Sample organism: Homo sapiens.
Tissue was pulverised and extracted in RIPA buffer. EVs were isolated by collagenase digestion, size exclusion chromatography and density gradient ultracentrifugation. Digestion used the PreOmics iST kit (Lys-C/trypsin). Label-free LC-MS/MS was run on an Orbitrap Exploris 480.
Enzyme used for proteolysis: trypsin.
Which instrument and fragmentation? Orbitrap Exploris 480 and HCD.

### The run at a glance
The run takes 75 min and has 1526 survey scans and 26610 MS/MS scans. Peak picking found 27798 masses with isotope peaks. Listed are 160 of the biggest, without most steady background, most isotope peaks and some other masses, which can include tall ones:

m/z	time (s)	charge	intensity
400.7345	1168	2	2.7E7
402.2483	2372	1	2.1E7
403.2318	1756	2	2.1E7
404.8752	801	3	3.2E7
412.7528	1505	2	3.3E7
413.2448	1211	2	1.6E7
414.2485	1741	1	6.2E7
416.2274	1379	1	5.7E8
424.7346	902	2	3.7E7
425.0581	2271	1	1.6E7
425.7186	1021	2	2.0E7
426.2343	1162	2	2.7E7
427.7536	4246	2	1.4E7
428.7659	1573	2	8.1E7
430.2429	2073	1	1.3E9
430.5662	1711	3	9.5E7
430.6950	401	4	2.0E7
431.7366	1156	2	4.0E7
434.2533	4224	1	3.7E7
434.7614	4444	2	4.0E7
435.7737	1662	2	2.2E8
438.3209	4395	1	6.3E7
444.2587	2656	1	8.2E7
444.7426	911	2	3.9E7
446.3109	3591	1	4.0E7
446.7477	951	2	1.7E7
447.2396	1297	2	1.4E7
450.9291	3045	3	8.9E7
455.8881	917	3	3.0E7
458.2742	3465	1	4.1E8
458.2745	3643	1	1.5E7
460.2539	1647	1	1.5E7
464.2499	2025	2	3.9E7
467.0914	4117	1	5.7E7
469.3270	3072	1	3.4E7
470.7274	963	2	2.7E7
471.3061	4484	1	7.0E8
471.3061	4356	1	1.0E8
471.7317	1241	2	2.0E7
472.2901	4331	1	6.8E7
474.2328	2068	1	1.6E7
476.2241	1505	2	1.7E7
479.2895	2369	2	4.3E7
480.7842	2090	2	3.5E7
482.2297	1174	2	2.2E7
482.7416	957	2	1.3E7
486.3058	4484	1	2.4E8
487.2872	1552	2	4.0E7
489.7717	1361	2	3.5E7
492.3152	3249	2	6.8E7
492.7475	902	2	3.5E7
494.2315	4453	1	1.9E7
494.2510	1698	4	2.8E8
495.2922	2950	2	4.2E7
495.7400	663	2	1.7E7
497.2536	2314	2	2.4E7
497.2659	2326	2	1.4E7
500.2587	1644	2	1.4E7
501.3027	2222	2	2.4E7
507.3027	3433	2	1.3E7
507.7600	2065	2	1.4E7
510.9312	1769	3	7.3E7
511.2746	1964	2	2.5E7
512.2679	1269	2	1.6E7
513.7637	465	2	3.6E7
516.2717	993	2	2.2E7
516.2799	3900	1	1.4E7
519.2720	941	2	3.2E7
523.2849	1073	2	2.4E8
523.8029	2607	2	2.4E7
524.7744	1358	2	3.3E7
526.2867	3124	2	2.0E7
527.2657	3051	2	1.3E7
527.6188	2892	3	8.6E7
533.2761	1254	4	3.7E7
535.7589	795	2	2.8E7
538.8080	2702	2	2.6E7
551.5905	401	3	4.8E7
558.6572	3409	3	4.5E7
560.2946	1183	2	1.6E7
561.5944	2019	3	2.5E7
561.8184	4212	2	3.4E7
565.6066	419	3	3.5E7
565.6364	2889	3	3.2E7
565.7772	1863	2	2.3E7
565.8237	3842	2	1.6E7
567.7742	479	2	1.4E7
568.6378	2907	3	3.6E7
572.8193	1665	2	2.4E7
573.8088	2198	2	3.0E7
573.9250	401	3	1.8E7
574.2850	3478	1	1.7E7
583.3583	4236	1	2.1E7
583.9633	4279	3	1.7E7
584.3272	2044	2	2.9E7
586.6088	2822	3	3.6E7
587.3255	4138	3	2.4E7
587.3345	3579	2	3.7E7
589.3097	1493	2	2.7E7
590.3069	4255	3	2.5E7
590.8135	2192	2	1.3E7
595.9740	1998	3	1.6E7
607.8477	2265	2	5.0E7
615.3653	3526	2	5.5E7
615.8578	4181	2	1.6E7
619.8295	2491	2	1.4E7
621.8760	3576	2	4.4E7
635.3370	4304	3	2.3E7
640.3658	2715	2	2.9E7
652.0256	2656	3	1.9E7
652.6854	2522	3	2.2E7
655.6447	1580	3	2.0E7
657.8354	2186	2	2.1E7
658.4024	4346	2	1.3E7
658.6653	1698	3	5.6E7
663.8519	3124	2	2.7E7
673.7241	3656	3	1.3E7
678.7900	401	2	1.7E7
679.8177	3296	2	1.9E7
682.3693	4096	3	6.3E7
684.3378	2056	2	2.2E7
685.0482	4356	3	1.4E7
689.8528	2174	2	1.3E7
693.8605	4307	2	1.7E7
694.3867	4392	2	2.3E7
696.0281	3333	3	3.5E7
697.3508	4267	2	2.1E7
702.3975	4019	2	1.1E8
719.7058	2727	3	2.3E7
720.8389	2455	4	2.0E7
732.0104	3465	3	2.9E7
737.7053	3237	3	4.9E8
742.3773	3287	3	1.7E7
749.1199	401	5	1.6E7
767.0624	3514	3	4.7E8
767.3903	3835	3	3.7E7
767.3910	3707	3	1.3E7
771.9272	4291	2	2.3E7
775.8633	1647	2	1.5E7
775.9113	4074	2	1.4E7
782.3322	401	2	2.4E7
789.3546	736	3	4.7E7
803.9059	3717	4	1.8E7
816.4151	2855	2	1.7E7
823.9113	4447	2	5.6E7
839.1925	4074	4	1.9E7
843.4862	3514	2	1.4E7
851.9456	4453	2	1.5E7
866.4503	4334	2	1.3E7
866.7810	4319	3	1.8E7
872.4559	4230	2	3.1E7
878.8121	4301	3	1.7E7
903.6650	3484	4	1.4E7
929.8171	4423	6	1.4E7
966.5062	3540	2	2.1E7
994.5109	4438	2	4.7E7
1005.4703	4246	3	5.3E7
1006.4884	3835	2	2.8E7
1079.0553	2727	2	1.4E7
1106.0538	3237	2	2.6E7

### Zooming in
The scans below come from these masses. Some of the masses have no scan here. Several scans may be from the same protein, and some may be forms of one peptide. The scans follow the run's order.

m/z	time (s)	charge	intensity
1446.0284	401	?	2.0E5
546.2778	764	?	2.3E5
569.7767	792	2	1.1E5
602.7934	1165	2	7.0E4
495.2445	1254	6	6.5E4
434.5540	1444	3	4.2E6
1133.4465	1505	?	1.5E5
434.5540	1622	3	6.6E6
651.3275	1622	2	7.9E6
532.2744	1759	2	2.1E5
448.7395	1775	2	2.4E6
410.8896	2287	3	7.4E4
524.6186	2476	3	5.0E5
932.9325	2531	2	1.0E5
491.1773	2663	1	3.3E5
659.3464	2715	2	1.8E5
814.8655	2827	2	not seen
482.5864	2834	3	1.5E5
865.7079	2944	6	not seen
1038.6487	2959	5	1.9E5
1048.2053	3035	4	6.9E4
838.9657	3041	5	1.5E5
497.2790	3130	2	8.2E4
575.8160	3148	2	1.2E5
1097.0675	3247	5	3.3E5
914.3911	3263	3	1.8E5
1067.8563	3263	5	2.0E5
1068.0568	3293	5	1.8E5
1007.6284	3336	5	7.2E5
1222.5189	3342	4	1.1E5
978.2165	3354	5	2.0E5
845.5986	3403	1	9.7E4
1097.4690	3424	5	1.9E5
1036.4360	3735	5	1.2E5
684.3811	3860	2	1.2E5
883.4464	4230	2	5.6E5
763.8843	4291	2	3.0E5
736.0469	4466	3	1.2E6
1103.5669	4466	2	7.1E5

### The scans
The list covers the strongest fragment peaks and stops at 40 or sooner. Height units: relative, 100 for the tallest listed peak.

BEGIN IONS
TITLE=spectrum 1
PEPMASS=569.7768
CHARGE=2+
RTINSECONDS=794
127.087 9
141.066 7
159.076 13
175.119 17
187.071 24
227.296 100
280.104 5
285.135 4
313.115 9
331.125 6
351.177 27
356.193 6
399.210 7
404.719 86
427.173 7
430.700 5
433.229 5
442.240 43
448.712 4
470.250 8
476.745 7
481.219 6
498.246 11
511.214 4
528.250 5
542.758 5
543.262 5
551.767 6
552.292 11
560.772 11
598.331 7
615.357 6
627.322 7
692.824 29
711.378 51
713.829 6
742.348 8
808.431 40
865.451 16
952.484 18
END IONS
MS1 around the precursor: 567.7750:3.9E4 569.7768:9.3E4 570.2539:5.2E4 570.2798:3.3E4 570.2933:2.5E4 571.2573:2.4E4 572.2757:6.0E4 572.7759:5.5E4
First choice: GESGPP(+15.99)GVP(+15.99)GPR
How sure: moderate
From: Collagen alpha-2(VIII) chain (COL8A2, P25067), if the peptide is right
Marked peaks:
- a2, 159.08
- y1, 175.12
- b2, 187.07
- b4-18, 313.12
- b4, 331.13
- y7^2, 356.19
- y8^2, 404.72
- y9^2, 433.23
- y4, 442.24
- y10^2, 476.75
- prec-18^2, 560.77
- y6, 598.33
- y7, 711.38
- y8, 808.43
- y9, 865.45
- y10, 952.48

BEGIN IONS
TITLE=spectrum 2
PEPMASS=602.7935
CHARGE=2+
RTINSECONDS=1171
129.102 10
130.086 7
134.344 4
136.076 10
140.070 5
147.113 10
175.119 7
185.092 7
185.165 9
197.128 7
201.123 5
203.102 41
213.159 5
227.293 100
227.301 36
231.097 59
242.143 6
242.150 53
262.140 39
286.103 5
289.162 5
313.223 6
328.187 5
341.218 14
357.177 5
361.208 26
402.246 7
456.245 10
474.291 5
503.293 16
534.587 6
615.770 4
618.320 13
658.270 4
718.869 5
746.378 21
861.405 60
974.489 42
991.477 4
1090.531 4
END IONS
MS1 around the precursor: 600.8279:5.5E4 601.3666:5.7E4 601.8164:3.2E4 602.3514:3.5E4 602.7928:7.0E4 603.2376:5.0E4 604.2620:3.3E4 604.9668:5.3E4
First choice: TEIDQDTINR
How sure: very strong
From: Collagen alpha-2(VI) chain (COL6A2, P12110)
Marked peaks:
- y1, 175.12
- a2, 203.10
- b2, 231.10
- y2, 289.16
- internal-IDQ, 357.18
- y3, 402.25
- y4, 503.29
- y5, 618.32
- y6, 746.38
- y7, 861.41
- y8, 974.49

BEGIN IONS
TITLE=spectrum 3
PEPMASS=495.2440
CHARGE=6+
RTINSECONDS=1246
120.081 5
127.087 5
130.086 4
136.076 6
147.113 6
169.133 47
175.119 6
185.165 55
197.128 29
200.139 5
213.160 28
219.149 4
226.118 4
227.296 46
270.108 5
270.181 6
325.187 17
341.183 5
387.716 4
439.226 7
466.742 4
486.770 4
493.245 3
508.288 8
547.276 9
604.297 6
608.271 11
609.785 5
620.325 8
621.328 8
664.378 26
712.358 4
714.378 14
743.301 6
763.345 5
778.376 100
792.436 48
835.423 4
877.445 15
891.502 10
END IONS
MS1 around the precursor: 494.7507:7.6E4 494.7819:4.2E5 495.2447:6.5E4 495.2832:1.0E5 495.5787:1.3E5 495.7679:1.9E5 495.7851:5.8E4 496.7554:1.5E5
First choice: VPGNFHVSTHSATAQPQNPDM(+15.99)THVIHK
How sure: very weak
Alternative assignments: VPGNFHVSTHSATAQPQNP(+15.99)DMTHVIHK [very weak]
Localization is not certain.
From: Endoplasmic reticulum-Golgi intermediate compartment protein 1 (ERGIC1, Q969X5), if the peptide is right
Marked peaks (top candidate):
- imm. F, 120.08
- y1-17, 130.09
- y1, 147.11
- a2, 169.13
- b2, 197.13
- y9^2, 547.28
- y10^2, 604.30

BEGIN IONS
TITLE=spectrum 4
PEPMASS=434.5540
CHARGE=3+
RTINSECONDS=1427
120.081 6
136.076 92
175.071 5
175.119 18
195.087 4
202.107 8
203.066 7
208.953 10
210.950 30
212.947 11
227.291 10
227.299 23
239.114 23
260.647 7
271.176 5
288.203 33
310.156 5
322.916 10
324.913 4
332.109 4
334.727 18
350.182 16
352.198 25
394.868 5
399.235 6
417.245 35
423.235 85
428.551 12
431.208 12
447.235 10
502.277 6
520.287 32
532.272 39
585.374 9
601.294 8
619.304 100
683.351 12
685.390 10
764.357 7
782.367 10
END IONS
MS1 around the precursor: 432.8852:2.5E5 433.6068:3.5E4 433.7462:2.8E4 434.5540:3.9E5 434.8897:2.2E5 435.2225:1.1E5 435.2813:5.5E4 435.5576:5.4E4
First choice: THLAPYSDELR
How sure: very strong
From: Apolipoprotein A-I (APOA1, P02647)
Marked peaks:
- imm. Y, 136.08
- internal-SD-28, 175.07
- y1, 175.12
- internal-SD, 203.07
- b2, 239.11
- b5^2, 260.65
- y2-17, 271.18
- y2, 288.20
- y5^2, 310.16
- internal-SDE, 332.11
- b3, 352.20
- y3-18, 399.24
- y3, 417.25
- b4, 423.24
- prec-18^3, 428.55
- y7-18^2, 431.21
- b5-18, 502.28
- b5, 520.29
- y4, 532.27
- y5-18, 601.29
- y5, 619.30
- b6, 683.35
- y6-18, 764.36
- y6, 782.37

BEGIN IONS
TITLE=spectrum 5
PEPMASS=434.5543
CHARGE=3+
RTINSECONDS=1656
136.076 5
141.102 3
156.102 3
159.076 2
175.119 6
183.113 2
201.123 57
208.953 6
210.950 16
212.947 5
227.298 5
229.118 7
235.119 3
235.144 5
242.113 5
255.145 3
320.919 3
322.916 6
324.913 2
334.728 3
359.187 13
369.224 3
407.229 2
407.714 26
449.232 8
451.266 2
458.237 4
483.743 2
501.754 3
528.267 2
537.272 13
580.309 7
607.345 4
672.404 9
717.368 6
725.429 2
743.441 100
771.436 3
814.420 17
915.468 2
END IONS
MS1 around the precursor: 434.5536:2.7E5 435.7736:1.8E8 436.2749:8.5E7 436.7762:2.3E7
First choice: DIASTPHELYR
How sure: very strong
From: Collagen alpha-2(VI) chain (COL6A2, P12110)
Marked peaks:
- imm. Y, 136.08
- internal-AS, 159.08
- y1, 175.12
- a2, 201.12
- b2, 229.12
- internal-PH, 235.12
- y5^2, 359.19
- y6^2, 407.71
- y7-18^2, 449.23
- y3, 451.27
- y7^2, 458.24
- y8^2, 501.75
- y9-18^2, 528.27
- y9^2, 537.27
- y4, 580.31
- y5, 717.37
- y6, 814.42
- y7, 915.47

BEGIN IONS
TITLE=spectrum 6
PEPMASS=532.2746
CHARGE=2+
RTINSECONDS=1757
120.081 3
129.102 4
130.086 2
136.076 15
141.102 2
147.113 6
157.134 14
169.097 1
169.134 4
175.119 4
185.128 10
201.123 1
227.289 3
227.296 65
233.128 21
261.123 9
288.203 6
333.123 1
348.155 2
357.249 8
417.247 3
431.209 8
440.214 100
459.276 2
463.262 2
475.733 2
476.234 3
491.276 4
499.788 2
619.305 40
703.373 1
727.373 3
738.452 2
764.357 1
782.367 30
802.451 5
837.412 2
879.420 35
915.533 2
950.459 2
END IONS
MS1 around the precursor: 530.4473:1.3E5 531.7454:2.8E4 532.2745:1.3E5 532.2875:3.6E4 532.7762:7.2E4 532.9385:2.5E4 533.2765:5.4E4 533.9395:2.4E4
Relative to scan 4, the neutral mass is about 238.11 Da lighter. The peaks in common include scan 4's y1, y2, y3, y5 and y6. Moved by the same mass: that scan's b4 to 185.13 (b2 here).
First choice: LAPYSDELR
How sure: very strong
From: Apolipoprotein A-I (APOA1, P02647)
Marked peaks:
- imm. Y, 136.08
- internal-AP-28, 141.10
- a2, 157.13
- internal-AP, 169.10
- y1, 175.12
- b2, 185.13
- internal-PY-28, 233.13
- internal-PY, 261.12
- y2, 288.20
- internal-PYS, 348.16
- y3, 417.25
- y7-18^2, 431.21
- y7^2, 440.21
- y8^2, 475.73
- y5, 619.31
- y6-18, 764.36
- y6, 782.37
- y7, 879.42
- y8, 950.46

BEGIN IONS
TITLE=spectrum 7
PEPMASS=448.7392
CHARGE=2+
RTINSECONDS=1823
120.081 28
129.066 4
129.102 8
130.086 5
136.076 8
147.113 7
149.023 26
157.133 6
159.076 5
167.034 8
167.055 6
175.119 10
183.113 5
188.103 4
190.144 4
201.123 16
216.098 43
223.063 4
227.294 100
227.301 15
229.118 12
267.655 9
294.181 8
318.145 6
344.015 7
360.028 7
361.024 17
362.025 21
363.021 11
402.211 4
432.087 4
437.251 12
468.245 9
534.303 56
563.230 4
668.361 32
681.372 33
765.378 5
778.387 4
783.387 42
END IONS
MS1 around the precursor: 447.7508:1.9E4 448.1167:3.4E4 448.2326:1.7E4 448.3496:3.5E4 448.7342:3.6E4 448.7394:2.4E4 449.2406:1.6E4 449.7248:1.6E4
First choice: IDSLSSFK
How sure: very strong
From: Collagen alpha-2(VI) chain (COL6A2, P12110)
Marked peaks:
- imm. F, 120.08
- y1-18, 129.10
- y1-17, 130.09
- y1, 147.11
- a2, 201.12
- b2, 229.12
- y2, 294.18
- y4, 468.25
- y6, 668.36
- y7-18, 765.38
- y7, 783.39

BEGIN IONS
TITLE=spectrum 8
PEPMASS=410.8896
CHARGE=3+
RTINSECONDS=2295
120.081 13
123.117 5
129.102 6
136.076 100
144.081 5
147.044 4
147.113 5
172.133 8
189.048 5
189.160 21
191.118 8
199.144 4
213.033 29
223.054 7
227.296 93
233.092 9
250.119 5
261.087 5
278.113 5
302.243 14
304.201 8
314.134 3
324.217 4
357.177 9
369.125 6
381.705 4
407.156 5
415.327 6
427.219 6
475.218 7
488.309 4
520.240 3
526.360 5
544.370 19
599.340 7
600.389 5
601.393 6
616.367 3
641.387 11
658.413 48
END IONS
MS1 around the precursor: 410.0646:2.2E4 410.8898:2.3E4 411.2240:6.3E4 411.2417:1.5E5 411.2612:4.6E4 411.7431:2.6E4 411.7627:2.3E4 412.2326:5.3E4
First choice: unknown

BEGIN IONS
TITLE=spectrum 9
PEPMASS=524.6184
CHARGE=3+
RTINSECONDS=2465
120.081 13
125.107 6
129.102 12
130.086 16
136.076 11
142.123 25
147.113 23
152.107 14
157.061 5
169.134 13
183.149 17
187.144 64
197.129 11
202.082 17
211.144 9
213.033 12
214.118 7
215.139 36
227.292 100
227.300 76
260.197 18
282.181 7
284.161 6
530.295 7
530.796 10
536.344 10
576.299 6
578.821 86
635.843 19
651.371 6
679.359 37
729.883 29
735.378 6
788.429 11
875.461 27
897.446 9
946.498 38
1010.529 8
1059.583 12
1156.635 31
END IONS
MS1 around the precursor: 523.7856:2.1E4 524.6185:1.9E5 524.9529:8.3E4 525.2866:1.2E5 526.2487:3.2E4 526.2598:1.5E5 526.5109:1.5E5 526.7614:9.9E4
First choice: LTSNPLASHDYILK
How sure: very strong
From: Endoplasmic reticulum-Golgi intermediate compartment protein 1 (ERGIC1, Q969X5)
Marked peaks:
- y1-18, 129.10
- y1-17, 130.09
- imm. Y, 136.08
- y1, 147.11
- internal-PL-28, 183.15
- y3^2, 187.14
- b2-18, 197.13
- internal-SN, 202.08
- internal-PL, 211.14
- b2, 215.14
- y2, 260.20
- internal-PLA, 282.18
- b3-18, 284.16
- y9^2, 530.30
- y4, 536.34
- y10^2, 578.82
- y11^2, 635.84
- y5, 651.37
- y12^2, 679.36
- y13^2, 729.88
- y6, 788.43
- y7, 875.46
- y8, 946.50
- y9, 1059.58
- y10, 1156.64

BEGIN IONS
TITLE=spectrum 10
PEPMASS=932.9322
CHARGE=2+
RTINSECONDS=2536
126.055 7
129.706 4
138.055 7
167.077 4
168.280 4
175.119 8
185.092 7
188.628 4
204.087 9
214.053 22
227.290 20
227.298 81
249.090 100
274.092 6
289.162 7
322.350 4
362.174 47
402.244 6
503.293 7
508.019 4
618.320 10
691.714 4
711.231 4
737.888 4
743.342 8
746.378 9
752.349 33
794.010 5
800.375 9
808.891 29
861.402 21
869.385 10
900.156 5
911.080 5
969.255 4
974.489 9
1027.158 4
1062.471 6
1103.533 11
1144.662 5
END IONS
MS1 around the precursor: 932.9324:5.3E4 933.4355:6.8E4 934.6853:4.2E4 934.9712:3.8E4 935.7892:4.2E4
Against scan 2, this peptide measures about 660.28 Da heavier. Shared peaks include that scan's y1, y2, y3, y4, y5, y6, y7 and y8.
First choice: TM(+15.99)LPDSTEIDQDTINR
How sure: very strong
From: Collagen alpha-2(VI) chain (COL6A2, P12110)
Marked peaks:
- y1, 175.12
- b2-64, 185.09
- b2, 249.09
- y2, 289.16
- b3, 362.17
- y3, 402.24
- y4, 503.29
- y5, 618.32
- y13-18^2, 743.34
- y6, 746.38
- y13^2, 752.35
- y14-17^2, 800.38
- y14^2, 808.89
- y7, 861.40
- y8, 974.49
- y9, 1103.53

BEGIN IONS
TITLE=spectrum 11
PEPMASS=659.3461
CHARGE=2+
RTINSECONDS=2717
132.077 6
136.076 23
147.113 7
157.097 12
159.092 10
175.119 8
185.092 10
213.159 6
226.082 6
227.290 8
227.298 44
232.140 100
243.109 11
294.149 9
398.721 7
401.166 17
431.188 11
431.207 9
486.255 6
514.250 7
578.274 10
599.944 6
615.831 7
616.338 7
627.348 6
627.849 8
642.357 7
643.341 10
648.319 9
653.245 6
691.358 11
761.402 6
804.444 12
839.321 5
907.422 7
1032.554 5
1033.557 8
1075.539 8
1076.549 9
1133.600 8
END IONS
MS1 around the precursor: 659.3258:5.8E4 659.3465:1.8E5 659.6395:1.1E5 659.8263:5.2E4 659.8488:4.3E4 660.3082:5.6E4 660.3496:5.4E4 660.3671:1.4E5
First choice: SPTDILLFHM(+15.99)K
How sure: very strong
From: Collagen alpha-2(VI) chain (COL6A2, P12110)
Marked peaks:
- y1, 147.11
- a2, 157.10
- b2, 185.09
- y2, 294.15
- b4, 401.17
- y3, 431.21
- a5, 486.26
- b5, 514.25
- y4, 578.27
- y10^2, 615.83
- y10^2 iso1, 616.34
- prec-64^2, 627.35
- prec-64^2 iso1, 627.85
- y5, 691.36
- y6, 804.44
- y8, 1032.55
- y9, 1133.60

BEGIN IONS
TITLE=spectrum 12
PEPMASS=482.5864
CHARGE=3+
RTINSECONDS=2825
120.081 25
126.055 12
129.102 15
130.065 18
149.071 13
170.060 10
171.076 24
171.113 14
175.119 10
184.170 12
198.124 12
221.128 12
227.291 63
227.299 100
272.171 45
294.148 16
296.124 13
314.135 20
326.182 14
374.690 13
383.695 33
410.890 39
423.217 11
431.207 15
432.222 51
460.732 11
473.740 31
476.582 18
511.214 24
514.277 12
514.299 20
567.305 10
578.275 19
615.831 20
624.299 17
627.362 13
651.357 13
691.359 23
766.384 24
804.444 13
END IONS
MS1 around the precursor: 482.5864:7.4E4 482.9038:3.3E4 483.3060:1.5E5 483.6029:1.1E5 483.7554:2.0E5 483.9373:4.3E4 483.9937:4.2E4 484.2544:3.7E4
Against scan 11, the neutral mass is about 128.06 Da heavier. The peaks in common include that scan's y2, y3, y4, y5, y6 and y10^2.
First choice: QSPTDILLFHM(+15.99)K
How sure: very strong
From: Collagen alpha-2(VI) chain (COL6A2, P12110)
Marked peaks:
- imm. F, 120.08
- y1-18, 129.10
- y2, 294.15
- b3-17, 296.12
- internal-PTD, 314.14
- y10^3, 410.89
- y3, 431.21
- prec-18^3, 476.58
- b5-18, 511.21
- y4-64, 514.28
- y9^2, 567.31
- y4, 578.28
- y10^2, 615.83
- b6-18, 624.30
- y5-64, 627.36
- y5, 691.36
- y6, 804.44

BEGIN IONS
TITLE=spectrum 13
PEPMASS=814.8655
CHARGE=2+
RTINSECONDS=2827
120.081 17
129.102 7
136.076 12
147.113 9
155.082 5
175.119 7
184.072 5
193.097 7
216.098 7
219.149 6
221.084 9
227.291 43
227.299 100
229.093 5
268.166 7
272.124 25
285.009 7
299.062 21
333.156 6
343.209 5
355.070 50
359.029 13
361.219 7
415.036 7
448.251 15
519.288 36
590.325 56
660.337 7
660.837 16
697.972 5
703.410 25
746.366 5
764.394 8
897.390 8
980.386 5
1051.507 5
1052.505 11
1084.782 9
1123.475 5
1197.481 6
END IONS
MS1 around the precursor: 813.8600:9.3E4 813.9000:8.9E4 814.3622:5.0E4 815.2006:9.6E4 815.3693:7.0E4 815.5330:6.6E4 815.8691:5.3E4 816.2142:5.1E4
First choice: SNVEM(+15.99)LSSMDSASVR
How sure: weak
From: Disintegrin and metalloproteinase domain-containing protein 17 (ADAM17, P78536), if the peptide is right
Marked peaks:
- y1, 175.12
- b2-18, 184.07
- y3-18, 343.21
- y3, 361.22
- y5, 519.29
- y10, 1052.51
- b11, 1197.48

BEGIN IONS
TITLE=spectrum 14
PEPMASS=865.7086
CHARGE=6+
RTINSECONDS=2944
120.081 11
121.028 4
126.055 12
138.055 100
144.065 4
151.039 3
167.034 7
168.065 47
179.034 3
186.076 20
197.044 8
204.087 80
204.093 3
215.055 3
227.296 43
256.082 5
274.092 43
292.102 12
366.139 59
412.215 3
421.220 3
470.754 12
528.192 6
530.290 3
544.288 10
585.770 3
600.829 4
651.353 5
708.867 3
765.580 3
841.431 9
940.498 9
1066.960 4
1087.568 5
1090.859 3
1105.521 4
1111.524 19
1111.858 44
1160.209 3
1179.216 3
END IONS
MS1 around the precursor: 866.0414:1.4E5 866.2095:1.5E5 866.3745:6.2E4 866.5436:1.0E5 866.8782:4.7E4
First choice: RHAELSFVFLTDGVTGN(+2059.73)DSLHESAHSM(+15.99)R
How sure: strong
From: Collagen alpha-2(VI) chain (COL6A2, P12110)
Marked peaks:
- imm. F, 120.08
- oxonium HexNAc fragment, 138.06
- oxonium HexNAc fragment, 144.07
- oxonium HexNAc-2H2O, 168.07
- oxonium HexNAc-H2O, 186.08
- oxonium HexNAc, 204.09
- oxonium NeuAc-H2O, 274.09
- oxonium NeuAc, 292.10
- oxonium HexHexNAc, 366.14
- b7-18^2, 412.22
- b7^2, 421.22
- b8^2, 470.75
- oxonium Hex2HexNAc, 528.19
- b9^2, 544.29
- y10^2, 585.77
- b10^2, 600.83
- b11^2, 651.35
- b12^2, 708.87
- b7, 841.43
- b8, 940.50
- b9, 1087.57
- Y1^3, 1111.52
- Y1^3 iso1, 1111.86
- Y1+Fuc^3, 1160.21
- Y2^3, 1179.22

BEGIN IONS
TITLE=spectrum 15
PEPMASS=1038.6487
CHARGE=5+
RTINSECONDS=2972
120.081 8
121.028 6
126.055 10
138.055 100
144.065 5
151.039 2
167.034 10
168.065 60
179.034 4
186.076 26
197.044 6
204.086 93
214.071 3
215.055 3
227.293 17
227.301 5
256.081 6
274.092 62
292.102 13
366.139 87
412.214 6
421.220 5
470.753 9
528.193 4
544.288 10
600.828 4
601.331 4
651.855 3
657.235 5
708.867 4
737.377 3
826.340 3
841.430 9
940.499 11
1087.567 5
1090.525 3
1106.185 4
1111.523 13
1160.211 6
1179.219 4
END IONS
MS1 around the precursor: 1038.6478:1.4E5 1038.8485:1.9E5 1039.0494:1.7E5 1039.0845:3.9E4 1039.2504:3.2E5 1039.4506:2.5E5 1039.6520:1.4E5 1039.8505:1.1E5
First choice: RHAELSFVFLTDGVTGN(+2059.73)DSLHESAHSM(+15.99)R
How sure: strong
From: Collagen alpha-2(VI) chain (COL6A2, P12110)
Marked peaks:
- imm. F, 120.08
- oxonium HexNAc fragment, 138.06
- oxonium HexNAc fragment, 144.07
- oxonium HexNAc-2H2O, 168.07
- oxonium HexNAc-H2O, 186.08
- oxonium HexNAc, 204.09
- oxonium NeuAc-H2O, 274.09
- oxonium NeuAc, 292.10
- oxonium HexHexNAc, 366.14
- b7-18^2, 412.21
- b7^2, 421.22
- b8^2, 470.75
- oxonium Hex2HexNAc, 528.19
- b9^2, 544.29
- b10^2, 600.83
- b10^2 iso1, 601.33
- oxonium HexHexNAcNeuAc, 657.24
- b12^2, 708.87
- b13^2, 737.38
- b7, 841.43
- b8, 940.50
- b9, 1087.57
- Y1^3, 1111.52
- Y1+Fuc^3, 1160.21
- Y2^3, 1179.22

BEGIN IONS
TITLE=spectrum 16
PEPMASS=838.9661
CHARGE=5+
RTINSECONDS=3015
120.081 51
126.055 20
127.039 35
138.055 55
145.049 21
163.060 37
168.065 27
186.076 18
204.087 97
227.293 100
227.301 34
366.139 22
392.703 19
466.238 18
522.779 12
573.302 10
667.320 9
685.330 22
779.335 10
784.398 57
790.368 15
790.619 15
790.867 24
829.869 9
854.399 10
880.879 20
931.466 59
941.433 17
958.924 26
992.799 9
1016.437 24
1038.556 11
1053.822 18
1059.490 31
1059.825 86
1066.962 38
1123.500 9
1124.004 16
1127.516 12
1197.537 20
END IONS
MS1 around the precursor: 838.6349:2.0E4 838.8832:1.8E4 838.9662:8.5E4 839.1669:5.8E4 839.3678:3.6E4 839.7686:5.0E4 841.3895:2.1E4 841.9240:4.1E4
First choice: no reliable match

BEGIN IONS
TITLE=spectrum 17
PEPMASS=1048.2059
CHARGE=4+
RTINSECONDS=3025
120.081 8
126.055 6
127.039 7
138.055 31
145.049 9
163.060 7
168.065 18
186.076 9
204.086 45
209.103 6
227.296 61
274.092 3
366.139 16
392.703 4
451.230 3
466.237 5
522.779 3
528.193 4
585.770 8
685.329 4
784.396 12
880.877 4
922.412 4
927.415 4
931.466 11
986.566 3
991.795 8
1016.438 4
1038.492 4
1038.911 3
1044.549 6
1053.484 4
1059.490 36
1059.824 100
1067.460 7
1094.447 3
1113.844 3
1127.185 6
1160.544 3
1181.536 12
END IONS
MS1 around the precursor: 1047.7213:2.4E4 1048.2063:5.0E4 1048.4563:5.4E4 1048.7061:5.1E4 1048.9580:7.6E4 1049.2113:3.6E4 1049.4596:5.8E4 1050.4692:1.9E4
First choice: HAELSFVFLTDGVTGN(+1216.42)DSLHESAHSM(+15.99)R
How sure: strong
From: Collagen alpha-2(VI) chain (COL6A2, P12110)
Marked peaks:
- imm. F, 120.08
- oxonium HexNAc fragment, 138.06
- oxonium HexNAc-2H2O, 168.07
- oxonium HexNAc-H2O, 186.08
- oxonium HexNAc, 204.09
- b2, 209.10
- oxonium HexHexNAc, 366.14
- b7^2, 392.70
- b4, 451.23
- b8^2, 466.24
- b9^2, 522.78
- oxonium Hex2HexNAc, 528.19
- y10^2, 585.77
- b6, 685.33
- b7, 784.40
- b8, 931.47
- Y0^3, 991.80
- b9, 1044.55
- Y1^3, 1059.49
- Y1^3 iso1, 1059.82
- Y2^3, 1127.19

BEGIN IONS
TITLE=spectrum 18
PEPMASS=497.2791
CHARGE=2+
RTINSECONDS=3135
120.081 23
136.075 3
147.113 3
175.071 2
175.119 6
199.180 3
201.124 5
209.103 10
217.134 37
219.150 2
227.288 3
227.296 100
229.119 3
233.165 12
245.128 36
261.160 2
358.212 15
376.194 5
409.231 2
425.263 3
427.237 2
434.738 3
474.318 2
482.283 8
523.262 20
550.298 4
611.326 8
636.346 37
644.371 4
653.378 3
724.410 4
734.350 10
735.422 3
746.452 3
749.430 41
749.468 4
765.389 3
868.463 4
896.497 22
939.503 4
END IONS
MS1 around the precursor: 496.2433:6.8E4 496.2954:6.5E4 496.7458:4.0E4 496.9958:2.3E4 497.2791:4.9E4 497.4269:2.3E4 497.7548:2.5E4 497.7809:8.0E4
First choice: PFIIFSNR
How sure: very strong
From: Prolow-density lipoprotein receptor-related protein 1 (LRP1, Q07954)
Marked peaks:
- imm. F, 120.08
- y1, 175.12
- a2, 217.13
- internal-FI-28, 233.17
- b2, 245.13
- internal-FI, 261.16
- b3, 358.21
- y3, 376.19
- y4, 523.26
- y5, 636.35
- y6, 749.43
- y7, 896.50

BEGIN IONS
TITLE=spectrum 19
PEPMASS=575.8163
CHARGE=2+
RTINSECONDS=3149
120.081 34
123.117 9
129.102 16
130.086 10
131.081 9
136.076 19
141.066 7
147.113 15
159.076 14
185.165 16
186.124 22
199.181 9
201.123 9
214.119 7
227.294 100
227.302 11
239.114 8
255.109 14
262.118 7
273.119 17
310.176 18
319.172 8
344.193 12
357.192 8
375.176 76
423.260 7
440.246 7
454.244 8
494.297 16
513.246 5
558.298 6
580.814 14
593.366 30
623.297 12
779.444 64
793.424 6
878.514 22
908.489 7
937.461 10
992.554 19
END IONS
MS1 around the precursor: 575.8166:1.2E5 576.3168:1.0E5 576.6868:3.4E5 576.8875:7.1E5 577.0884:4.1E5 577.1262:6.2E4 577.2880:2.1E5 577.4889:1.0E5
First choice: GTNVWVALYK
How sure: very strong
From: Collagen alpha-2(VIII) chain (COL8A2, P25067)
Marked peaks:
- y1-18, 129.10
- y1-17, 130.09
- a2, 131.08
- imm. Y, 136.08
- b2-18, 141.07
- y1, 147.11
- b2, 159.08
- b3-18, 255.11
- b3, 273.12
- y2, 310.18
- internal-WVA, 357.19
- y3, 423.26
- y4, 494.30
- y5, 593.37
- y6, 779.44
- y7, 878.51
- y8, 992.55

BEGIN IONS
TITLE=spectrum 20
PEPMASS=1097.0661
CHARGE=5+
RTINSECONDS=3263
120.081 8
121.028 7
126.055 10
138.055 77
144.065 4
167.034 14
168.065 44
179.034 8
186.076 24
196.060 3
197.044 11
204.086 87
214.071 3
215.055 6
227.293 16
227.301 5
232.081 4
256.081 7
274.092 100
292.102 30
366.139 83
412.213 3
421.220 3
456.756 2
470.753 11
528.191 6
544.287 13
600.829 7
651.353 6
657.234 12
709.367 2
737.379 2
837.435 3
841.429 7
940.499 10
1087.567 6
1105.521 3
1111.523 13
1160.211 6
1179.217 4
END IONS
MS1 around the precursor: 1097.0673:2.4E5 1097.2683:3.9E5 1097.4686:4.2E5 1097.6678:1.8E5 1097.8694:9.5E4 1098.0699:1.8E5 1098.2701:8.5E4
First choice: RHAELSFVFLTDGVTGN(+2350.83)DSLHESAHSM(+15.99)R picked at isotope +1
How sure: strong
From: Collagen alpha-2(VI) chain (COL6A2, P12110)
Marked peaks:
- imm. F, 120.08
- oxonium HexNAc fragment, 138.06
- oxonium HexNAc fragment, 144.07
- oxonium HexNAc-2H2O, 168.07
- oxonium HexNAc-H2O, 186.08
- oxonium HexNAc, 204.09
- oxonium NeuAc-H2O, 274.09
- oxonium NeuAc, 292.10
- oxonium HexHexNAc, 366.14
- b7-18^2, 412.21
- b7^2, 421.22
- b8^2, 470.75
- oxonium Hex2HexNAc, 528.19
- b9^2, 544.29
- b10^2, 600.83
- b11^2, 651.35
- oxonium HexHexNAcNeuAc, 657.23
- b13^2, 737.38
- b15^2, 837.44
- b7, 841.43
- b8, 940.50
- b9, 1087.57
- Y1^3, 1111.52
- Y1+Fuc^3, 1160.21
- Y2^3, 1179.22

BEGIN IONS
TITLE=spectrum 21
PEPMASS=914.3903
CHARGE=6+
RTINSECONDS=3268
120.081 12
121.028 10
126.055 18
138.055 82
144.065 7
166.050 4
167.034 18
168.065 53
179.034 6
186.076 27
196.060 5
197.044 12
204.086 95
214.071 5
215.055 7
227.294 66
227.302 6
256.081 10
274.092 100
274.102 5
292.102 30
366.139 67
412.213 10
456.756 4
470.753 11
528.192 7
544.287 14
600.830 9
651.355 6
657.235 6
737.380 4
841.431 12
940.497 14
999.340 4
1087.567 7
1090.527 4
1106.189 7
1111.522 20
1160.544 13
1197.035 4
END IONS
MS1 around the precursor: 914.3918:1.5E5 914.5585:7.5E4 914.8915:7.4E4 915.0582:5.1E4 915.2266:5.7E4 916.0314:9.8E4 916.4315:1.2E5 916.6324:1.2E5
First choice: no confident match

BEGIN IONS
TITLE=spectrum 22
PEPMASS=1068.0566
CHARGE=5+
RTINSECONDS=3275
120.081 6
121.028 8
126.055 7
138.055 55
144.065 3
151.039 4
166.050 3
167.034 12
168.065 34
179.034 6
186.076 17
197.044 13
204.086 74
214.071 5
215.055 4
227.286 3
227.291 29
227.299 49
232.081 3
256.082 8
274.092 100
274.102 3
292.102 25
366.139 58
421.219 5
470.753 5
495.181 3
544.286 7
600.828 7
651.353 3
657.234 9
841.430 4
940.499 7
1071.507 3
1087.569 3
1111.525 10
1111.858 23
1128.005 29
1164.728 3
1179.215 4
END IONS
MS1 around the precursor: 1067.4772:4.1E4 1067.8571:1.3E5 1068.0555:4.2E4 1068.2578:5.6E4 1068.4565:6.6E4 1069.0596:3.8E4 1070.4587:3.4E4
First choice: unknown

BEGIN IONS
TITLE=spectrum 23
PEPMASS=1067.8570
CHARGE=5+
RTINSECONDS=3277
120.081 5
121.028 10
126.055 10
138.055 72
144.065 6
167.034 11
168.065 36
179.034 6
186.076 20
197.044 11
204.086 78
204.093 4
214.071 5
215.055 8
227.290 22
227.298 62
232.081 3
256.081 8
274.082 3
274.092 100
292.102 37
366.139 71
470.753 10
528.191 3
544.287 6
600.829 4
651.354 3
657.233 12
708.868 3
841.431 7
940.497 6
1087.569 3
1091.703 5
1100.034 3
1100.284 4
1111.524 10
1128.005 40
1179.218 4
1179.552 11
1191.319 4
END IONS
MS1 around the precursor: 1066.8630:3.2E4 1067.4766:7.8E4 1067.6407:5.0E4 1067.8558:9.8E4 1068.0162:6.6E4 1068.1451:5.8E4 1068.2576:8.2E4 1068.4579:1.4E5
First choice: RHAELSFVFLTDGVTGN(+2204.77)DSLHESAHSM(+15.99)R picked at isotope +1
How sure: strong
From: Collagen alpha-2(VI) chain (COL6A2, P12110)
Marked peaks:
- imm. F, 120.08
- oxonium HexNAc fragment, 138.06
- oxonium HexNAc fragment, 144.07
- oxonium HexNAc-2H2O, 168.07
- oxonium HexNAc-H2O, 186.08
- oxonium HexNAc, 204.09
- oxonium NeuAc-H2O, 274.09
- oxonium NeuAc, 292.10
- oxonium HexHexNAc, 366.14
- b8^2, 470.75
- oxonium Hex2HexNAc, 528.19
- b9^2, 544.29
- b10^2, 600.83
- b11^2, 651.35
- oxonium HexHexNAcNeuAc, 657.23
- b12^2, 708.87
- b7, 841.43
- b8, 940.50
- b9, 1087.57
- Y1^3, 1111.52
- Y2^3, 1179.22
- Y2^3 iso1, 1179.55

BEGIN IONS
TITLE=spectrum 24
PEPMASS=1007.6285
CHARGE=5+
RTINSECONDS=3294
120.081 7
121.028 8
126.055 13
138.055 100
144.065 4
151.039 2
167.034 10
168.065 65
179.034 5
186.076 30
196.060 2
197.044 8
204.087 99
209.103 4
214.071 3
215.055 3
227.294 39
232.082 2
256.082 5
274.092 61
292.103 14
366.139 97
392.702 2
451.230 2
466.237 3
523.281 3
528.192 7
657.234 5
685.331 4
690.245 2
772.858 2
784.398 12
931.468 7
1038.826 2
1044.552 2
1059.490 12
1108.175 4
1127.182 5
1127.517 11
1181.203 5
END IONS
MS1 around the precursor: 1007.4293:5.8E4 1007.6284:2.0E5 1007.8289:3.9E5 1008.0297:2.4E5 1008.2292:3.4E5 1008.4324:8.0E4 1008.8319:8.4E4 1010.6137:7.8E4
First choice: HAELSFVFLTDGVTGN(+2059.73)DSLHESAHSM(+15.99)R picked at isotope +1
How sure: strong
From: Collagen alpha-2(VI) chain (COL6A2, P12110)
Marked peaks:
- imm. F, 120.08
- oxonium HexNAc fragment, 138.06
- oxonium HexNAc fragment, 144.07
- oxonium HexNAc-2H2O, 168.07
- oxonium HexNAc-H2O, 186.08
- oxonium HexNAc, 204.09
- b2, 209.10
- oxonium NeuAc-H2O, 274.09
- oxonium NeuAc, 292.10
- oxonium HexHexNAc, 366.14
- b7^2, 392.70
- b4, 451.23
- b8^2, 466.24
- oxonium Hex2HexNAc, 528.19
- oxonium HexHexNAcNeuAc, 657.23
- b6, 685.33
- b7, 784.40
- b8, 931.47
- b9, 1044.55
- Y1^3, 1059.49
- Y1+Fuc^3, 1108.18
- Y2^3, 1127.18
- Y2^3 iso1, 1127.52
- Y3^3, 1181.20

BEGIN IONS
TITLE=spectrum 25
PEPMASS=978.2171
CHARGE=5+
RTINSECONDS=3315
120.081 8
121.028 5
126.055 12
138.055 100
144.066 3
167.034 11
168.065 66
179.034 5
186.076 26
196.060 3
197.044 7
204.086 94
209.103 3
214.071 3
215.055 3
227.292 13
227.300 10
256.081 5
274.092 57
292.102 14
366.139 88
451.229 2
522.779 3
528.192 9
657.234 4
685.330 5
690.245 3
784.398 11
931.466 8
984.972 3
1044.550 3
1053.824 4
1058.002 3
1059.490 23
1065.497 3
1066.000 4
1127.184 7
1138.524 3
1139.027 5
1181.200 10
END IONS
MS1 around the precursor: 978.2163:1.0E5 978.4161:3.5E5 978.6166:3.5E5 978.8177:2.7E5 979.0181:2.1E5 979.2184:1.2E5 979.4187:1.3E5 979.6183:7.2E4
First choice: HAELSFVFLTDGVTGN(+1913.68)DSLHESAHSM(+15.99)R
How sure: strong
From: Collagen alpha-2(VI) chain (COL6A2, P12110)
Marked peaks:
- imm. F, 120.08
- oxonium HexNAc fragment, 138.06
- oxonium HexNAc fragment, 144.07
- oxonium HexNAc-2H2O, 168.07
- oxonium HexNAc-H2O, 186.08
- oxonium HexNAc, 204.09
- b2, 209.10
- oxonium NeuAc-H2O, 274.09
- oxonium NeuAc, 292.10
- oxonium HexHexNAc, 366.14
- b4, 451.23
- b9^2, 522.78
- oxonium Hex2HexNAc, 528.19
- oxonium HexHexNAcNeuAc, 657.23
- b6, 685.33
- b7, 784.40
- b8, 931.47
- b9, 1044.55
- Y1^3, 1059.49
- y9-18, 1065.50
- Y2^3, 1127.18
- Y3^3, 1181.20

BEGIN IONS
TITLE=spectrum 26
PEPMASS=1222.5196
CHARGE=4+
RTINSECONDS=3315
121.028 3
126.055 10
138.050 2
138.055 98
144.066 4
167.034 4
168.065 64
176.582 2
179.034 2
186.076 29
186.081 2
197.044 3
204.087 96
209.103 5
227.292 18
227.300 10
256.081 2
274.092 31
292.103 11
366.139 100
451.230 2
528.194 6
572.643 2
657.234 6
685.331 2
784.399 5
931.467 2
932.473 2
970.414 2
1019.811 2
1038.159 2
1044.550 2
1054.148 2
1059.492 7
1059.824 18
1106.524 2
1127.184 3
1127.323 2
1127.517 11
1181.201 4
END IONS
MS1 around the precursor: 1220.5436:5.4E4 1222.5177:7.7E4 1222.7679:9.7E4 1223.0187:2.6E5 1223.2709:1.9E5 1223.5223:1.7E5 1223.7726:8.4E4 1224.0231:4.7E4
First choice: HAELSFVFLTDGVTGN(+1913.68)DSLHESAHSM(+15.99)R
How sure: strong
From: Collagen alpha-2(VI) chain (COL6A2, P12110)
Marked peaks:
- oxonium HexNAc fragment, 138.06
- oxonium HexNAc fragment, 144.07
- oxonium HexNAc-2H2O, 168.07
- oxonium HexNAc-H2O, 186.08
- oxonium HexNAc, 204.09
- b2, 209.10
- oxonium NeuAc-H2O, 274.09
- oxonium NeuAc, 292.10
- oxonium HexHexNAc, 366.14
- b4, 451.23
- oxonium Hex2HexNAc, 528.19
- oxonium HexHexNAcNeuAc, 657.23
- b6, 685.33
- b7, 784.40
- b8, 931.47
- b8 iso1, 932.47
- y8, 970.41
- b9, 1044.55
- Y1^3, 1059.49
- Y1^3 iso1, 1059.82
- Y2^3, 1127.18
- Y2^3 iso1, 1127.52
- Y3^3, 1181.20

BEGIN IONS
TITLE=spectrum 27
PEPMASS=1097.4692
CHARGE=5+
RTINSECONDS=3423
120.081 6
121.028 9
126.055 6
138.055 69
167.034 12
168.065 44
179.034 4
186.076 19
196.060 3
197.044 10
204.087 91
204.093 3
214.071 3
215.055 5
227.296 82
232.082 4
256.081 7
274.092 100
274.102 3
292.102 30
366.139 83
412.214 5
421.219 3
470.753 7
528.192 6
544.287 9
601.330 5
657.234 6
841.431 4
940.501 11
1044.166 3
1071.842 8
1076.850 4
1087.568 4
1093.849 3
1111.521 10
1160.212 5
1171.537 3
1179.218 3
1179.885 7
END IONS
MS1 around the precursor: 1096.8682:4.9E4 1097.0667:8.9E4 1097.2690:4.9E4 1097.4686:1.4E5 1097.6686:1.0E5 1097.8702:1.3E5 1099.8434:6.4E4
First choice: unidentified

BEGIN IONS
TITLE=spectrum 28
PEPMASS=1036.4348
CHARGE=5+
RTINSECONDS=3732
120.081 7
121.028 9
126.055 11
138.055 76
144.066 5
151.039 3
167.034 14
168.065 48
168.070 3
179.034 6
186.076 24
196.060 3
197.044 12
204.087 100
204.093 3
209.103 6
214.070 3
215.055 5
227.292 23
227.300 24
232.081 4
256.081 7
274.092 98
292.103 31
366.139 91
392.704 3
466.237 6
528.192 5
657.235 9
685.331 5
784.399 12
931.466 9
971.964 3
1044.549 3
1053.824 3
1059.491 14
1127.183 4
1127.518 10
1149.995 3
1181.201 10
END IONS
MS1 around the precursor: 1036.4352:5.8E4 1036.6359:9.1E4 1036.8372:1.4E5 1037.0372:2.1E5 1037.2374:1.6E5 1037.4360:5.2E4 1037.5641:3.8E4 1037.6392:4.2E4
First choice: no reliable match

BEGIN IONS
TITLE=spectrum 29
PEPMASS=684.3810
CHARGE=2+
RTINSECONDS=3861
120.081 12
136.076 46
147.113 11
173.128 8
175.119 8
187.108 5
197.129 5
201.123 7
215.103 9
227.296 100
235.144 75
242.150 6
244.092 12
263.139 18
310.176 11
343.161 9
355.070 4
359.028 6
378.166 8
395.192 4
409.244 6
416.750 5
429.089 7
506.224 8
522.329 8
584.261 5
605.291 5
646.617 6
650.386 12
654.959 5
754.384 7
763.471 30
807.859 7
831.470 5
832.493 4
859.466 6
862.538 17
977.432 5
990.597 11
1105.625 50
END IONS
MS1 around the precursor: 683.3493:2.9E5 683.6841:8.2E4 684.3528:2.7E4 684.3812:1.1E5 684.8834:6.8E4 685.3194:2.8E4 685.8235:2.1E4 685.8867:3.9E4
First choice: YVDQVLQLVYK
How sure: very strong
From: Cation-independent mannose-6-phosphate receptor (IGF2R, P11717)
Marked peaks:
- imm. Y, 136.08
- y1, 147.11
- internal-VD-28, 187.11
- internal-VD, 215.10
- a2, 235.14
- internal-LQ, 242.15
- internal-DQ, 244.09
- b2, 263.14
- y2, 310.18
- internal-VDQ, 343.16
- b3, 378.17
- y3, 409.24
- b4, 506.22
- y4, 522.33
- b5, 605.29
- y5, 650.39
- y6, 763.47
- y7, 862.54
- y8, 990.60
- y9, 1105.63

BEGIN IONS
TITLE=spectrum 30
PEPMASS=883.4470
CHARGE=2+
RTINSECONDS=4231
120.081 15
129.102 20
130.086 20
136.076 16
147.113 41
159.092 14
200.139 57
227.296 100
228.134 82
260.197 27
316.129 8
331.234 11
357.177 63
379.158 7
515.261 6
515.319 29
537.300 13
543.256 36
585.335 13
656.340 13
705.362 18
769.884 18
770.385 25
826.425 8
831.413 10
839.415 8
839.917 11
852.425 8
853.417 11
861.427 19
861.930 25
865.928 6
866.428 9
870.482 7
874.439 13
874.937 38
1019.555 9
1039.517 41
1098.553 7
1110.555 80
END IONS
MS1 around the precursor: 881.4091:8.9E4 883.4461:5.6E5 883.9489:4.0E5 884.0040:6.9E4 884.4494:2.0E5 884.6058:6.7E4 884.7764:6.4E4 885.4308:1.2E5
First choice: none found

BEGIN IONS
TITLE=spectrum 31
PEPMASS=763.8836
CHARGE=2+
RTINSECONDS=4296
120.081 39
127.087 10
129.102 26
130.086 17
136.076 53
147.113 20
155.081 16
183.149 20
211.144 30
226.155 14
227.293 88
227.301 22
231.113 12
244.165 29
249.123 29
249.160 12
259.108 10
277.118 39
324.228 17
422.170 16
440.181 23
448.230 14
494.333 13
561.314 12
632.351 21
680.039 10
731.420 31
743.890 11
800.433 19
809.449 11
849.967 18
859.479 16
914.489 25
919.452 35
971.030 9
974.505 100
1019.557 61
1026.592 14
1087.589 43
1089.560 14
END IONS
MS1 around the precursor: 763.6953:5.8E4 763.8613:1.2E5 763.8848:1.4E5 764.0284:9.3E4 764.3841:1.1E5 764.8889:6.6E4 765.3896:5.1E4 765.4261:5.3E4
First choice: EFYLDQVALSWR
How sure: very strong
From: Collagen alpha-2(VI) chain (COL6A2, P12110)
Marked peaks:
- imm. F, 120.08
- imm. Y, 136.08
- a2, 249.12
- b2-18, 259.11
- b2, 277.12
- b3-18, 422.17
- b3, 440.18
- y3, 448.23
- y4, 561.31
- y5, 632.35
- y6, 731.42
- y7, 859.48
- y8, 974.51
- y9, 1087.59

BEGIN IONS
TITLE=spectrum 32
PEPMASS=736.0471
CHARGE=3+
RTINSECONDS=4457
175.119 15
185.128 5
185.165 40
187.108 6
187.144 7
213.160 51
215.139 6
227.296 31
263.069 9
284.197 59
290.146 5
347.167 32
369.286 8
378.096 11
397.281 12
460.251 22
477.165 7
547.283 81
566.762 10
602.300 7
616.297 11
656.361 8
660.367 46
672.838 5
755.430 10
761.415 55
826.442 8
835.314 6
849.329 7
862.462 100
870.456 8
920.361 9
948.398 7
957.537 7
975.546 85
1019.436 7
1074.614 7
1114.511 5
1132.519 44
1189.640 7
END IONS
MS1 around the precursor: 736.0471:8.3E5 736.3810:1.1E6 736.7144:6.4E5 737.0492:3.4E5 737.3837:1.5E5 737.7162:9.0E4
First choice: VLALGSDVDM(+15.99)DVLTTLSLGDR
How sure: very strong
From: Collagen alpha-2(VI) chain (COL6A2, P12110)
Marked peaks:
- y1, 175.12
- internal-LA, 185.13
- a2, 185.17
- internal-LT-28, 187.14
- b2, 213.16
- internal-LT, 215.14
- internal-DM(+15.99), 263.07
- b3, 284.20
- y2, 290.15
- y3, 347.17
- a4, 369.29
- internal-DM(+15.99)D, 378.10
- b4, 397.28
- y4, 460.25
- internal-DVDM(+15.99), 477.17
- y5, 547.28
- b7, 656.36
- y6, 660.37
- b8, 755.43
- y7, 761.42
- y8, 862.46
- b9, 870.46
- y9-18, 957.54
- y9, 975.55
- y10, 1074.61
- b11-18, 1114.51
- b11, 1132.52
- y11, 1189.64

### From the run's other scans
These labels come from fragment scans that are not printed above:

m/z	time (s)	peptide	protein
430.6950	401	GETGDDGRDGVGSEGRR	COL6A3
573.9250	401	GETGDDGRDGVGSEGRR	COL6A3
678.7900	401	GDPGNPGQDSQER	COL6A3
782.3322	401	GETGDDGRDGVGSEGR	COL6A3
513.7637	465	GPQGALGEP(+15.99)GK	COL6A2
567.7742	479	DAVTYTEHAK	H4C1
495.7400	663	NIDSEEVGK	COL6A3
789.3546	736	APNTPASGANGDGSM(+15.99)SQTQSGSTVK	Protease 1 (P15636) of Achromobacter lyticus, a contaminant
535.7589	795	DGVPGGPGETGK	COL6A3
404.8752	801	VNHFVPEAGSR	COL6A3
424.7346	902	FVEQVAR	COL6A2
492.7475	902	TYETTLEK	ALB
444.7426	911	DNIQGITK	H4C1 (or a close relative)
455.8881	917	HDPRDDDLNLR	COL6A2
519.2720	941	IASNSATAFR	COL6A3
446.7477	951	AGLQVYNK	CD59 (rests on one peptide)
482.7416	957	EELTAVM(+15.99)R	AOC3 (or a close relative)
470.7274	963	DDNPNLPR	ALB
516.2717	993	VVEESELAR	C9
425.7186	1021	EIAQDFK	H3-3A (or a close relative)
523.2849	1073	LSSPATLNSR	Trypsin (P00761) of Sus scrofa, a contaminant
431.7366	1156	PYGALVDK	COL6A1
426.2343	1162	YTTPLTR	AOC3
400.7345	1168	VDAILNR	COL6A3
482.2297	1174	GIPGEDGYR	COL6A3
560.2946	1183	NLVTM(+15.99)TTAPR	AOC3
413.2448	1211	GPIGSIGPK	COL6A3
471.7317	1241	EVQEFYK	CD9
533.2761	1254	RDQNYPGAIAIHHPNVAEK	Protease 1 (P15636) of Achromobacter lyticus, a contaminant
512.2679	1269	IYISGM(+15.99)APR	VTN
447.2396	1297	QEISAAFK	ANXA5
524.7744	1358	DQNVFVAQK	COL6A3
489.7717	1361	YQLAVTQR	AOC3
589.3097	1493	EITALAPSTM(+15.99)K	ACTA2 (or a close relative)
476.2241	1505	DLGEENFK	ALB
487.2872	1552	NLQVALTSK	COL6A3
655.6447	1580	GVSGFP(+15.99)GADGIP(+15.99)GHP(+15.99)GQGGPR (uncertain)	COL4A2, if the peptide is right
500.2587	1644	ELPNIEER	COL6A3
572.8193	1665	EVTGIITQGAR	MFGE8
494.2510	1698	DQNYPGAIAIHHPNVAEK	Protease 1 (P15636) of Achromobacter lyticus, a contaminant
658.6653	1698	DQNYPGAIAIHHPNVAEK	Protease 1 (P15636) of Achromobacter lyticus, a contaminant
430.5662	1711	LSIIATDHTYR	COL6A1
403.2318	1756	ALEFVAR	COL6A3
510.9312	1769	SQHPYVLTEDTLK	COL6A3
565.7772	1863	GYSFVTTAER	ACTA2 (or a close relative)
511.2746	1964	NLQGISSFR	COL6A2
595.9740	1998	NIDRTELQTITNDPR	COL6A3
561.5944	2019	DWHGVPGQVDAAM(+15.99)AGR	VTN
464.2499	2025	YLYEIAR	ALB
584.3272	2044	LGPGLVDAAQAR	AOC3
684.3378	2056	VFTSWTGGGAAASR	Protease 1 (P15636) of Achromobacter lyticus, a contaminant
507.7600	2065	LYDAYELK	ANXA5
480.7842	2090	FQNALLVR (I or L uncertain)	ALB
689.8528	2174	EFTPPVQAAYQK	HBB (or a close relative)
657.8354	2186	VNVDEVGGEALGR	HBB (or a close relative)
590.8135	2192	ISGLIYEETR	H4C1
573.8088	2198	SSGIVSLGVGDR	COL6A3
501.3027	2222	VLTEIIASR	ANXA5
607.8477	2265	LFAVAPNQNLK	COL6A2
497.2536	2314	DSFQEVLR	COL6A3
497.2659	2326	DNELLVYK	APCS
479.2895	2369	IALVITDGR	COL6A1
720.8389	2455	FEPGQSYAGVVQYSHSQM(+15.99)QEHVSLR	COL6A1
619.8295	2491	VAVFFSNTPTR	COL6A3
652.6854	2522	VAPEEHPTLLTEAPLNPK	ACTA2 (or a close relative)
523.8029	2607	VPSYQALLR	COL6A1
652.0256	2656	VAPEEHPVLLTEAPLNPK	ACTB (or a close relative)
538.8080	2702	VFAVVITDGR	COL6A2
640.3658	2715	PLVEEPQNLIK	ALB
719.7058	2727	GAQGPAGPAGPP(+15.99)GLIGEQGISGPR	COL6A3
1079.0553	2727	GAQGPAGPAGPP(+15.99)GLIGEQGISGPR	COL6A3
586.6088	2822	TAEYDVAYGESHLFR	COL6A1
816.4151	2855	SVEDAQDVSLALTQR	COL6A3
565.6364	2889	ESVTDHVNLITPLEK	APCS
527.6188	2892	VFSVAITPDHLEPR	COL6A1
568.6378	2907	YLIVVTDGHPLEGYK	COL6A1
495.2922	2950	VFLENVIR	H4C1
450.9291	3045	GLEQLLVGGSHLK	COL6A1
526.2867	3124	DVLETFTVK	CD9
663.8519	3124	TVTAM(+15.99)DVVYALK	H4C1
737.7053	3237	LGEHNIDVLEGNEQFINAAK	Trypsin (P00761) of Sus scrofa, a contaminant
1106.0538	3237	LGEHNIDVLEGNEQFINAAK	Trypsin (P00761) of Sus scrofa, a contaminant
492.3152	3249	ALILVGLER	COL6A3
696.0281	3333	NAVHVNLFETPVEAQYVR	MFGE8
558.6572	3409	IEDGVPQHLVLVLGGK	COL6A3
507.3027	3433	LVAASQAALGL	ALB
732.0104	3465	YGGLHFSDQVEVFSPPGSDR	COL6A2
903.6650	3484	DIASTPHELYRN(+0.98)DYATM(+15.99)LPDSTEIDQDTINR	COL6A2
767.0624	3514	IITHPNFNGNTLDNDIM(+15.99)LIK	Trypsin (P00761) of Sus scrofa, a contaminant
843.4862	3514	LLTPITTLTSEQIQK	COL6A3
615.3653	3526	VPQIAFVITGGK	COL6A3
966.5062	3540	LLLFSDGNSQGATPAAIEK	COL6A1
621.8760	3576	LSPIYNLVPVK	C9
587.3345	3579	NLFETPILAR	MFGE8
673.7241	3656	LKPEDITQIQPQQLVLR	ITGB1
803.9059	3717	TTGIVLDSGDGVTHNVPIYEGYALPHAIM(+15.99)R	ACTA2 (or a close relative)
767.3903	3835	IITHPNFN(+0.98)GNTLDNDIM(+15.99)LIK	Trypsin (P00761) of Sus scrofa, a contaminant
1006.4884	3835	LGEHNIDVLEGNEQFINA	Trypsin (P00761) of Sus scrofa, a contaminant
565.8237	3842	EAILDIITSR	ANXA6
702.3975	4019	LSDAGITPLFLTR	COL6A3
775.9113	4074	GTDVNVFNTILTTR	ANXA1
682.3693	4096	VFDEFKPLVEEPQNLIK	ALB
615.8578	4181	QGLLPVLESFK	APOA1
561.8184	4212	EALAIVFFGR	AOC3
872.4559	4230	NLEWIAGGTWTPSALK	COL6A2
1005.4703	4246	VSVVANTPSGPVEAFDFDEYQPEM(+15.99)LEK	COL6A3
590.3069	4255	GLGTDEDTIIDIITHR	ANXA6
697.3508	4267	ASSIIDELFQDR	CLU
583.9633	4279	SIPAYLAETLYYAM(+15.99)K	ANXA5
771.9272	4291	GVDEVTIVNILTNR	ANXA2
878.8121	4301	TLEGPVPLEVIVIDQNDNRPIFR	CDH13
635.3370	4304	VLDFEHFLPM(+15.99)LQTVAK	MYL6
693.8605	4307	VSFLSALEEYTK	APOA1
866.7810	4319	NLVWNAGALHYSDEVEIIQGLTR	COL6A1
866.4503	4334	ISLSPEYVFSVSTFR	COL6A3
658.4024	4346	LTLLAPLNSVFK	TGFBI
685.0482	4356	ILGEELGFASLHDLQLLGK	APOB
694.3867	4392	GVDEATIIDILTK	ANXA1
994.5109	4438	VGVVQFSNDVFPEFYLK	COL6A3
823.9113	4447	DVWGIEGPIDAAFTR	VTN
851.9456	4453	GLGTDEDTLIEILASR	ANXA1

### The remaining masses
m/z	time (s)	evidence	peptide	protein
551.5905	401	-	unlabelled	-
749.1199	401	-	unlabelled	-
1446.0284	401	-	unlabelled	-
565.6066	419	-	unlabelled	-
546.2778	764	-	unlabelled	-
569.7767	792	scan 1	GESGPP(+15.99)GVP(+15.99)GPR (uncertain)	COL8A2, if the peptide is right
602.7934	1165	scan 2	TEIDQDTINR	COL6A2
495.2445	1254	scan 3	VPGNFHVSTHSATAQPQNPDM(+15.99)THVIHK (only a guess)	ERGIC1, if the peptide is right
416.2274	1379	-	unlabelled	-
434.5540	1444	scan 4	THLAPYSDELR	APOA1
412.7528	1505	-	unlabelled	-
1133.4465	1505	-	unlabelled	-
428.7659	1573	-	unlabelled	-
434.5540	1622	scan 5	DIASTPHELYR	COL6A2
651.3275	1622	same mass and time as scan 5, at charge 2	DIASTPHELYR	COL6A2
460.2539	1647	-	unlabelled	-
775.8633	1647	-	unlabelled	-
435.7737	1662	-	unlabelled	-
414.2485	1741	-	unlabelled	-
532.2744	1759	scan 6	LAPYSDELR	APOA1
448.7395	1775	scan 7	IDSLSSFK	COL6A2
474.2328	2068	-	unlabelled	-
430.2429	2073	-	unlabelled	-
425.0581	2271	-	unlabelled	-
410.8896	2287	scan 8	unlabelled	-
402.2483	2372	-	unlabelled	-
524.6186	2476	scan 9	LTSNPLASHDYILK	ERGIC1
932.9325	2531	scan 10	TM(+15.99)LPDSTEIDQDTINR	COL6A2
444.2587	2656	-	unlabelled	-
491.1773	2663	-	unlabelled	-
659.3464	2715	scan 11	SPTDILLFHM(+15.99)K	COL6A2
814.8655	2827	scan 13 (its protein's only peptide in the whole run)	SNVEM(+15.99)LSSMDSASVR (only a guess)	ADAM17, if the peptide is right (rests on one peptide)
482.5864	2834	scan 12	QSPTDILLFHM(+15.99)K	COL6A2
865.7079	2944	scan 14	RHAELSFVFLTDGVTGN(+2059.73)DSLHESAHSM(+15.99)R	COL6A2
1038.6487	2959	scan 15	RHAELSFVFLTDGVTGN(+2059.73)DSLHESAHSM(+15.99)R	COL6A2
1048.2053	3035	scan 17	HAELSFVFLTDGVTGN(+1216.42)DSLHESAHSM(+15.99)R	COL6A2
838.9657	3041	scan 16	unlabelled	-
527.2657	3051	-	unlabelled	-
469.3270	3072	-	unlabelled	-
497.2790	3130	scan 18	PFIIFSNR	LRP1
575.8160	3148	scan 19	GTNVWVALYK	COL8A2
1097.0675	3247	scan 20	RHAELSFVFLTDGVTGN(+2350.83)DSLHESAHSM(+15.99)R picked at isotope +1	COL6A2
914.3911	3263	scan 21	unlabelled	-
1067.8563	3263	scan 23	RHAELSFVFLTDGVTGN(+2204.77)DSLHESAHSM(+15.99)R picked at isotope +1	COL6A2
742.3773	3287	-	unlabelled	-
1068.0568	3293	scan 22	unlabelled	-
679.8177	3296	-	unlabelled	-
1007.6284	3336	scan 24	HAELSFVFLTDGVTGN(+2059.73)DSLHESAHSM(+15.99)R picked at isotope +1	COL6A2
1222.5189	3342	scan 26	HAELSFVFLTDGVTGN(+1913.68)DSLHESAHSM(+15.99)R	COL6A2
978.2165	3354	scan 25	HAELSFVFLTDGVTGN(+1913.68)DSLHESAHSM(+15.99)R	COL6A2
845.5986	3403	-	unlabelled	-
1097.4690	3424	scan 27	unlabelled	-
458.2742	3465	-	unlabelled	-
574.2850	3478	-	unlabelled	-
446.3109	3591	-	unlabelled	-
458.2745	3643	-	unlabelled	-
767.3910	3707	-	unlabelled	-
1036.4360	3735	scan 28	unlabelled	-
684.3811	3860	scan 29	YVDQVLQLVYK	IGF2R
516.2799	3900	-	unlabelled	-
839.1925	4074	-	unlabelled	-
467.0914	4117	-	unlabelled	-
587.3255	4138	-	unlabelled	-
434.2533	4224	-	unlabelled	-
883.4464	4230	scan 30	unlabelled	-
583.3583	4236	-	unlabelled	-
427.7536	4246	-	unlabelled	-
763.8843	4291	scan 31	EFYLDQVALSWR	COL6A2
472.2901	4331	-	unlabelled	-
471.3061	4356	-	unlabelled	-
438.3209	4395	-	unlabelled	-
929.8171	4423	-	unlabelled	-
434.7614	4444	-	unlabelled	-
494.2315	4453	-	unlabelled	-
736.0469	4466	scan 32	VLALGSDVDM(+15.99)DVLTTLSLGDR	COL6A2
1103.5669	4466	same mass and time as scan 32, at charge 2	VLALGSDVDM(+15.99)DVLTTLSLGDR	COL6A2
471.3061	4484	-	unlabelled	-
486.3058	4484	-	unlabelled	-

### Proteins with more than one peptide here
- Scans 2, 5, 7, 10, 11, 12, 14, 15, 17, 20, 23, 24, 25, 26, 31 and 32: 10 peptides of Collagen alpha-2(VI) chain (COL6A2, P12110). These scans cover residues 60-71, 84-95, 203-213, 218-233, 681-688, 938-965 and 973-993 of its 1019 residues.
- Scans 4 and 6: 2 peptides of Apolipoprotein A-I (APOA1, P02647). These scans cover residues 185-195 of its 267 residues.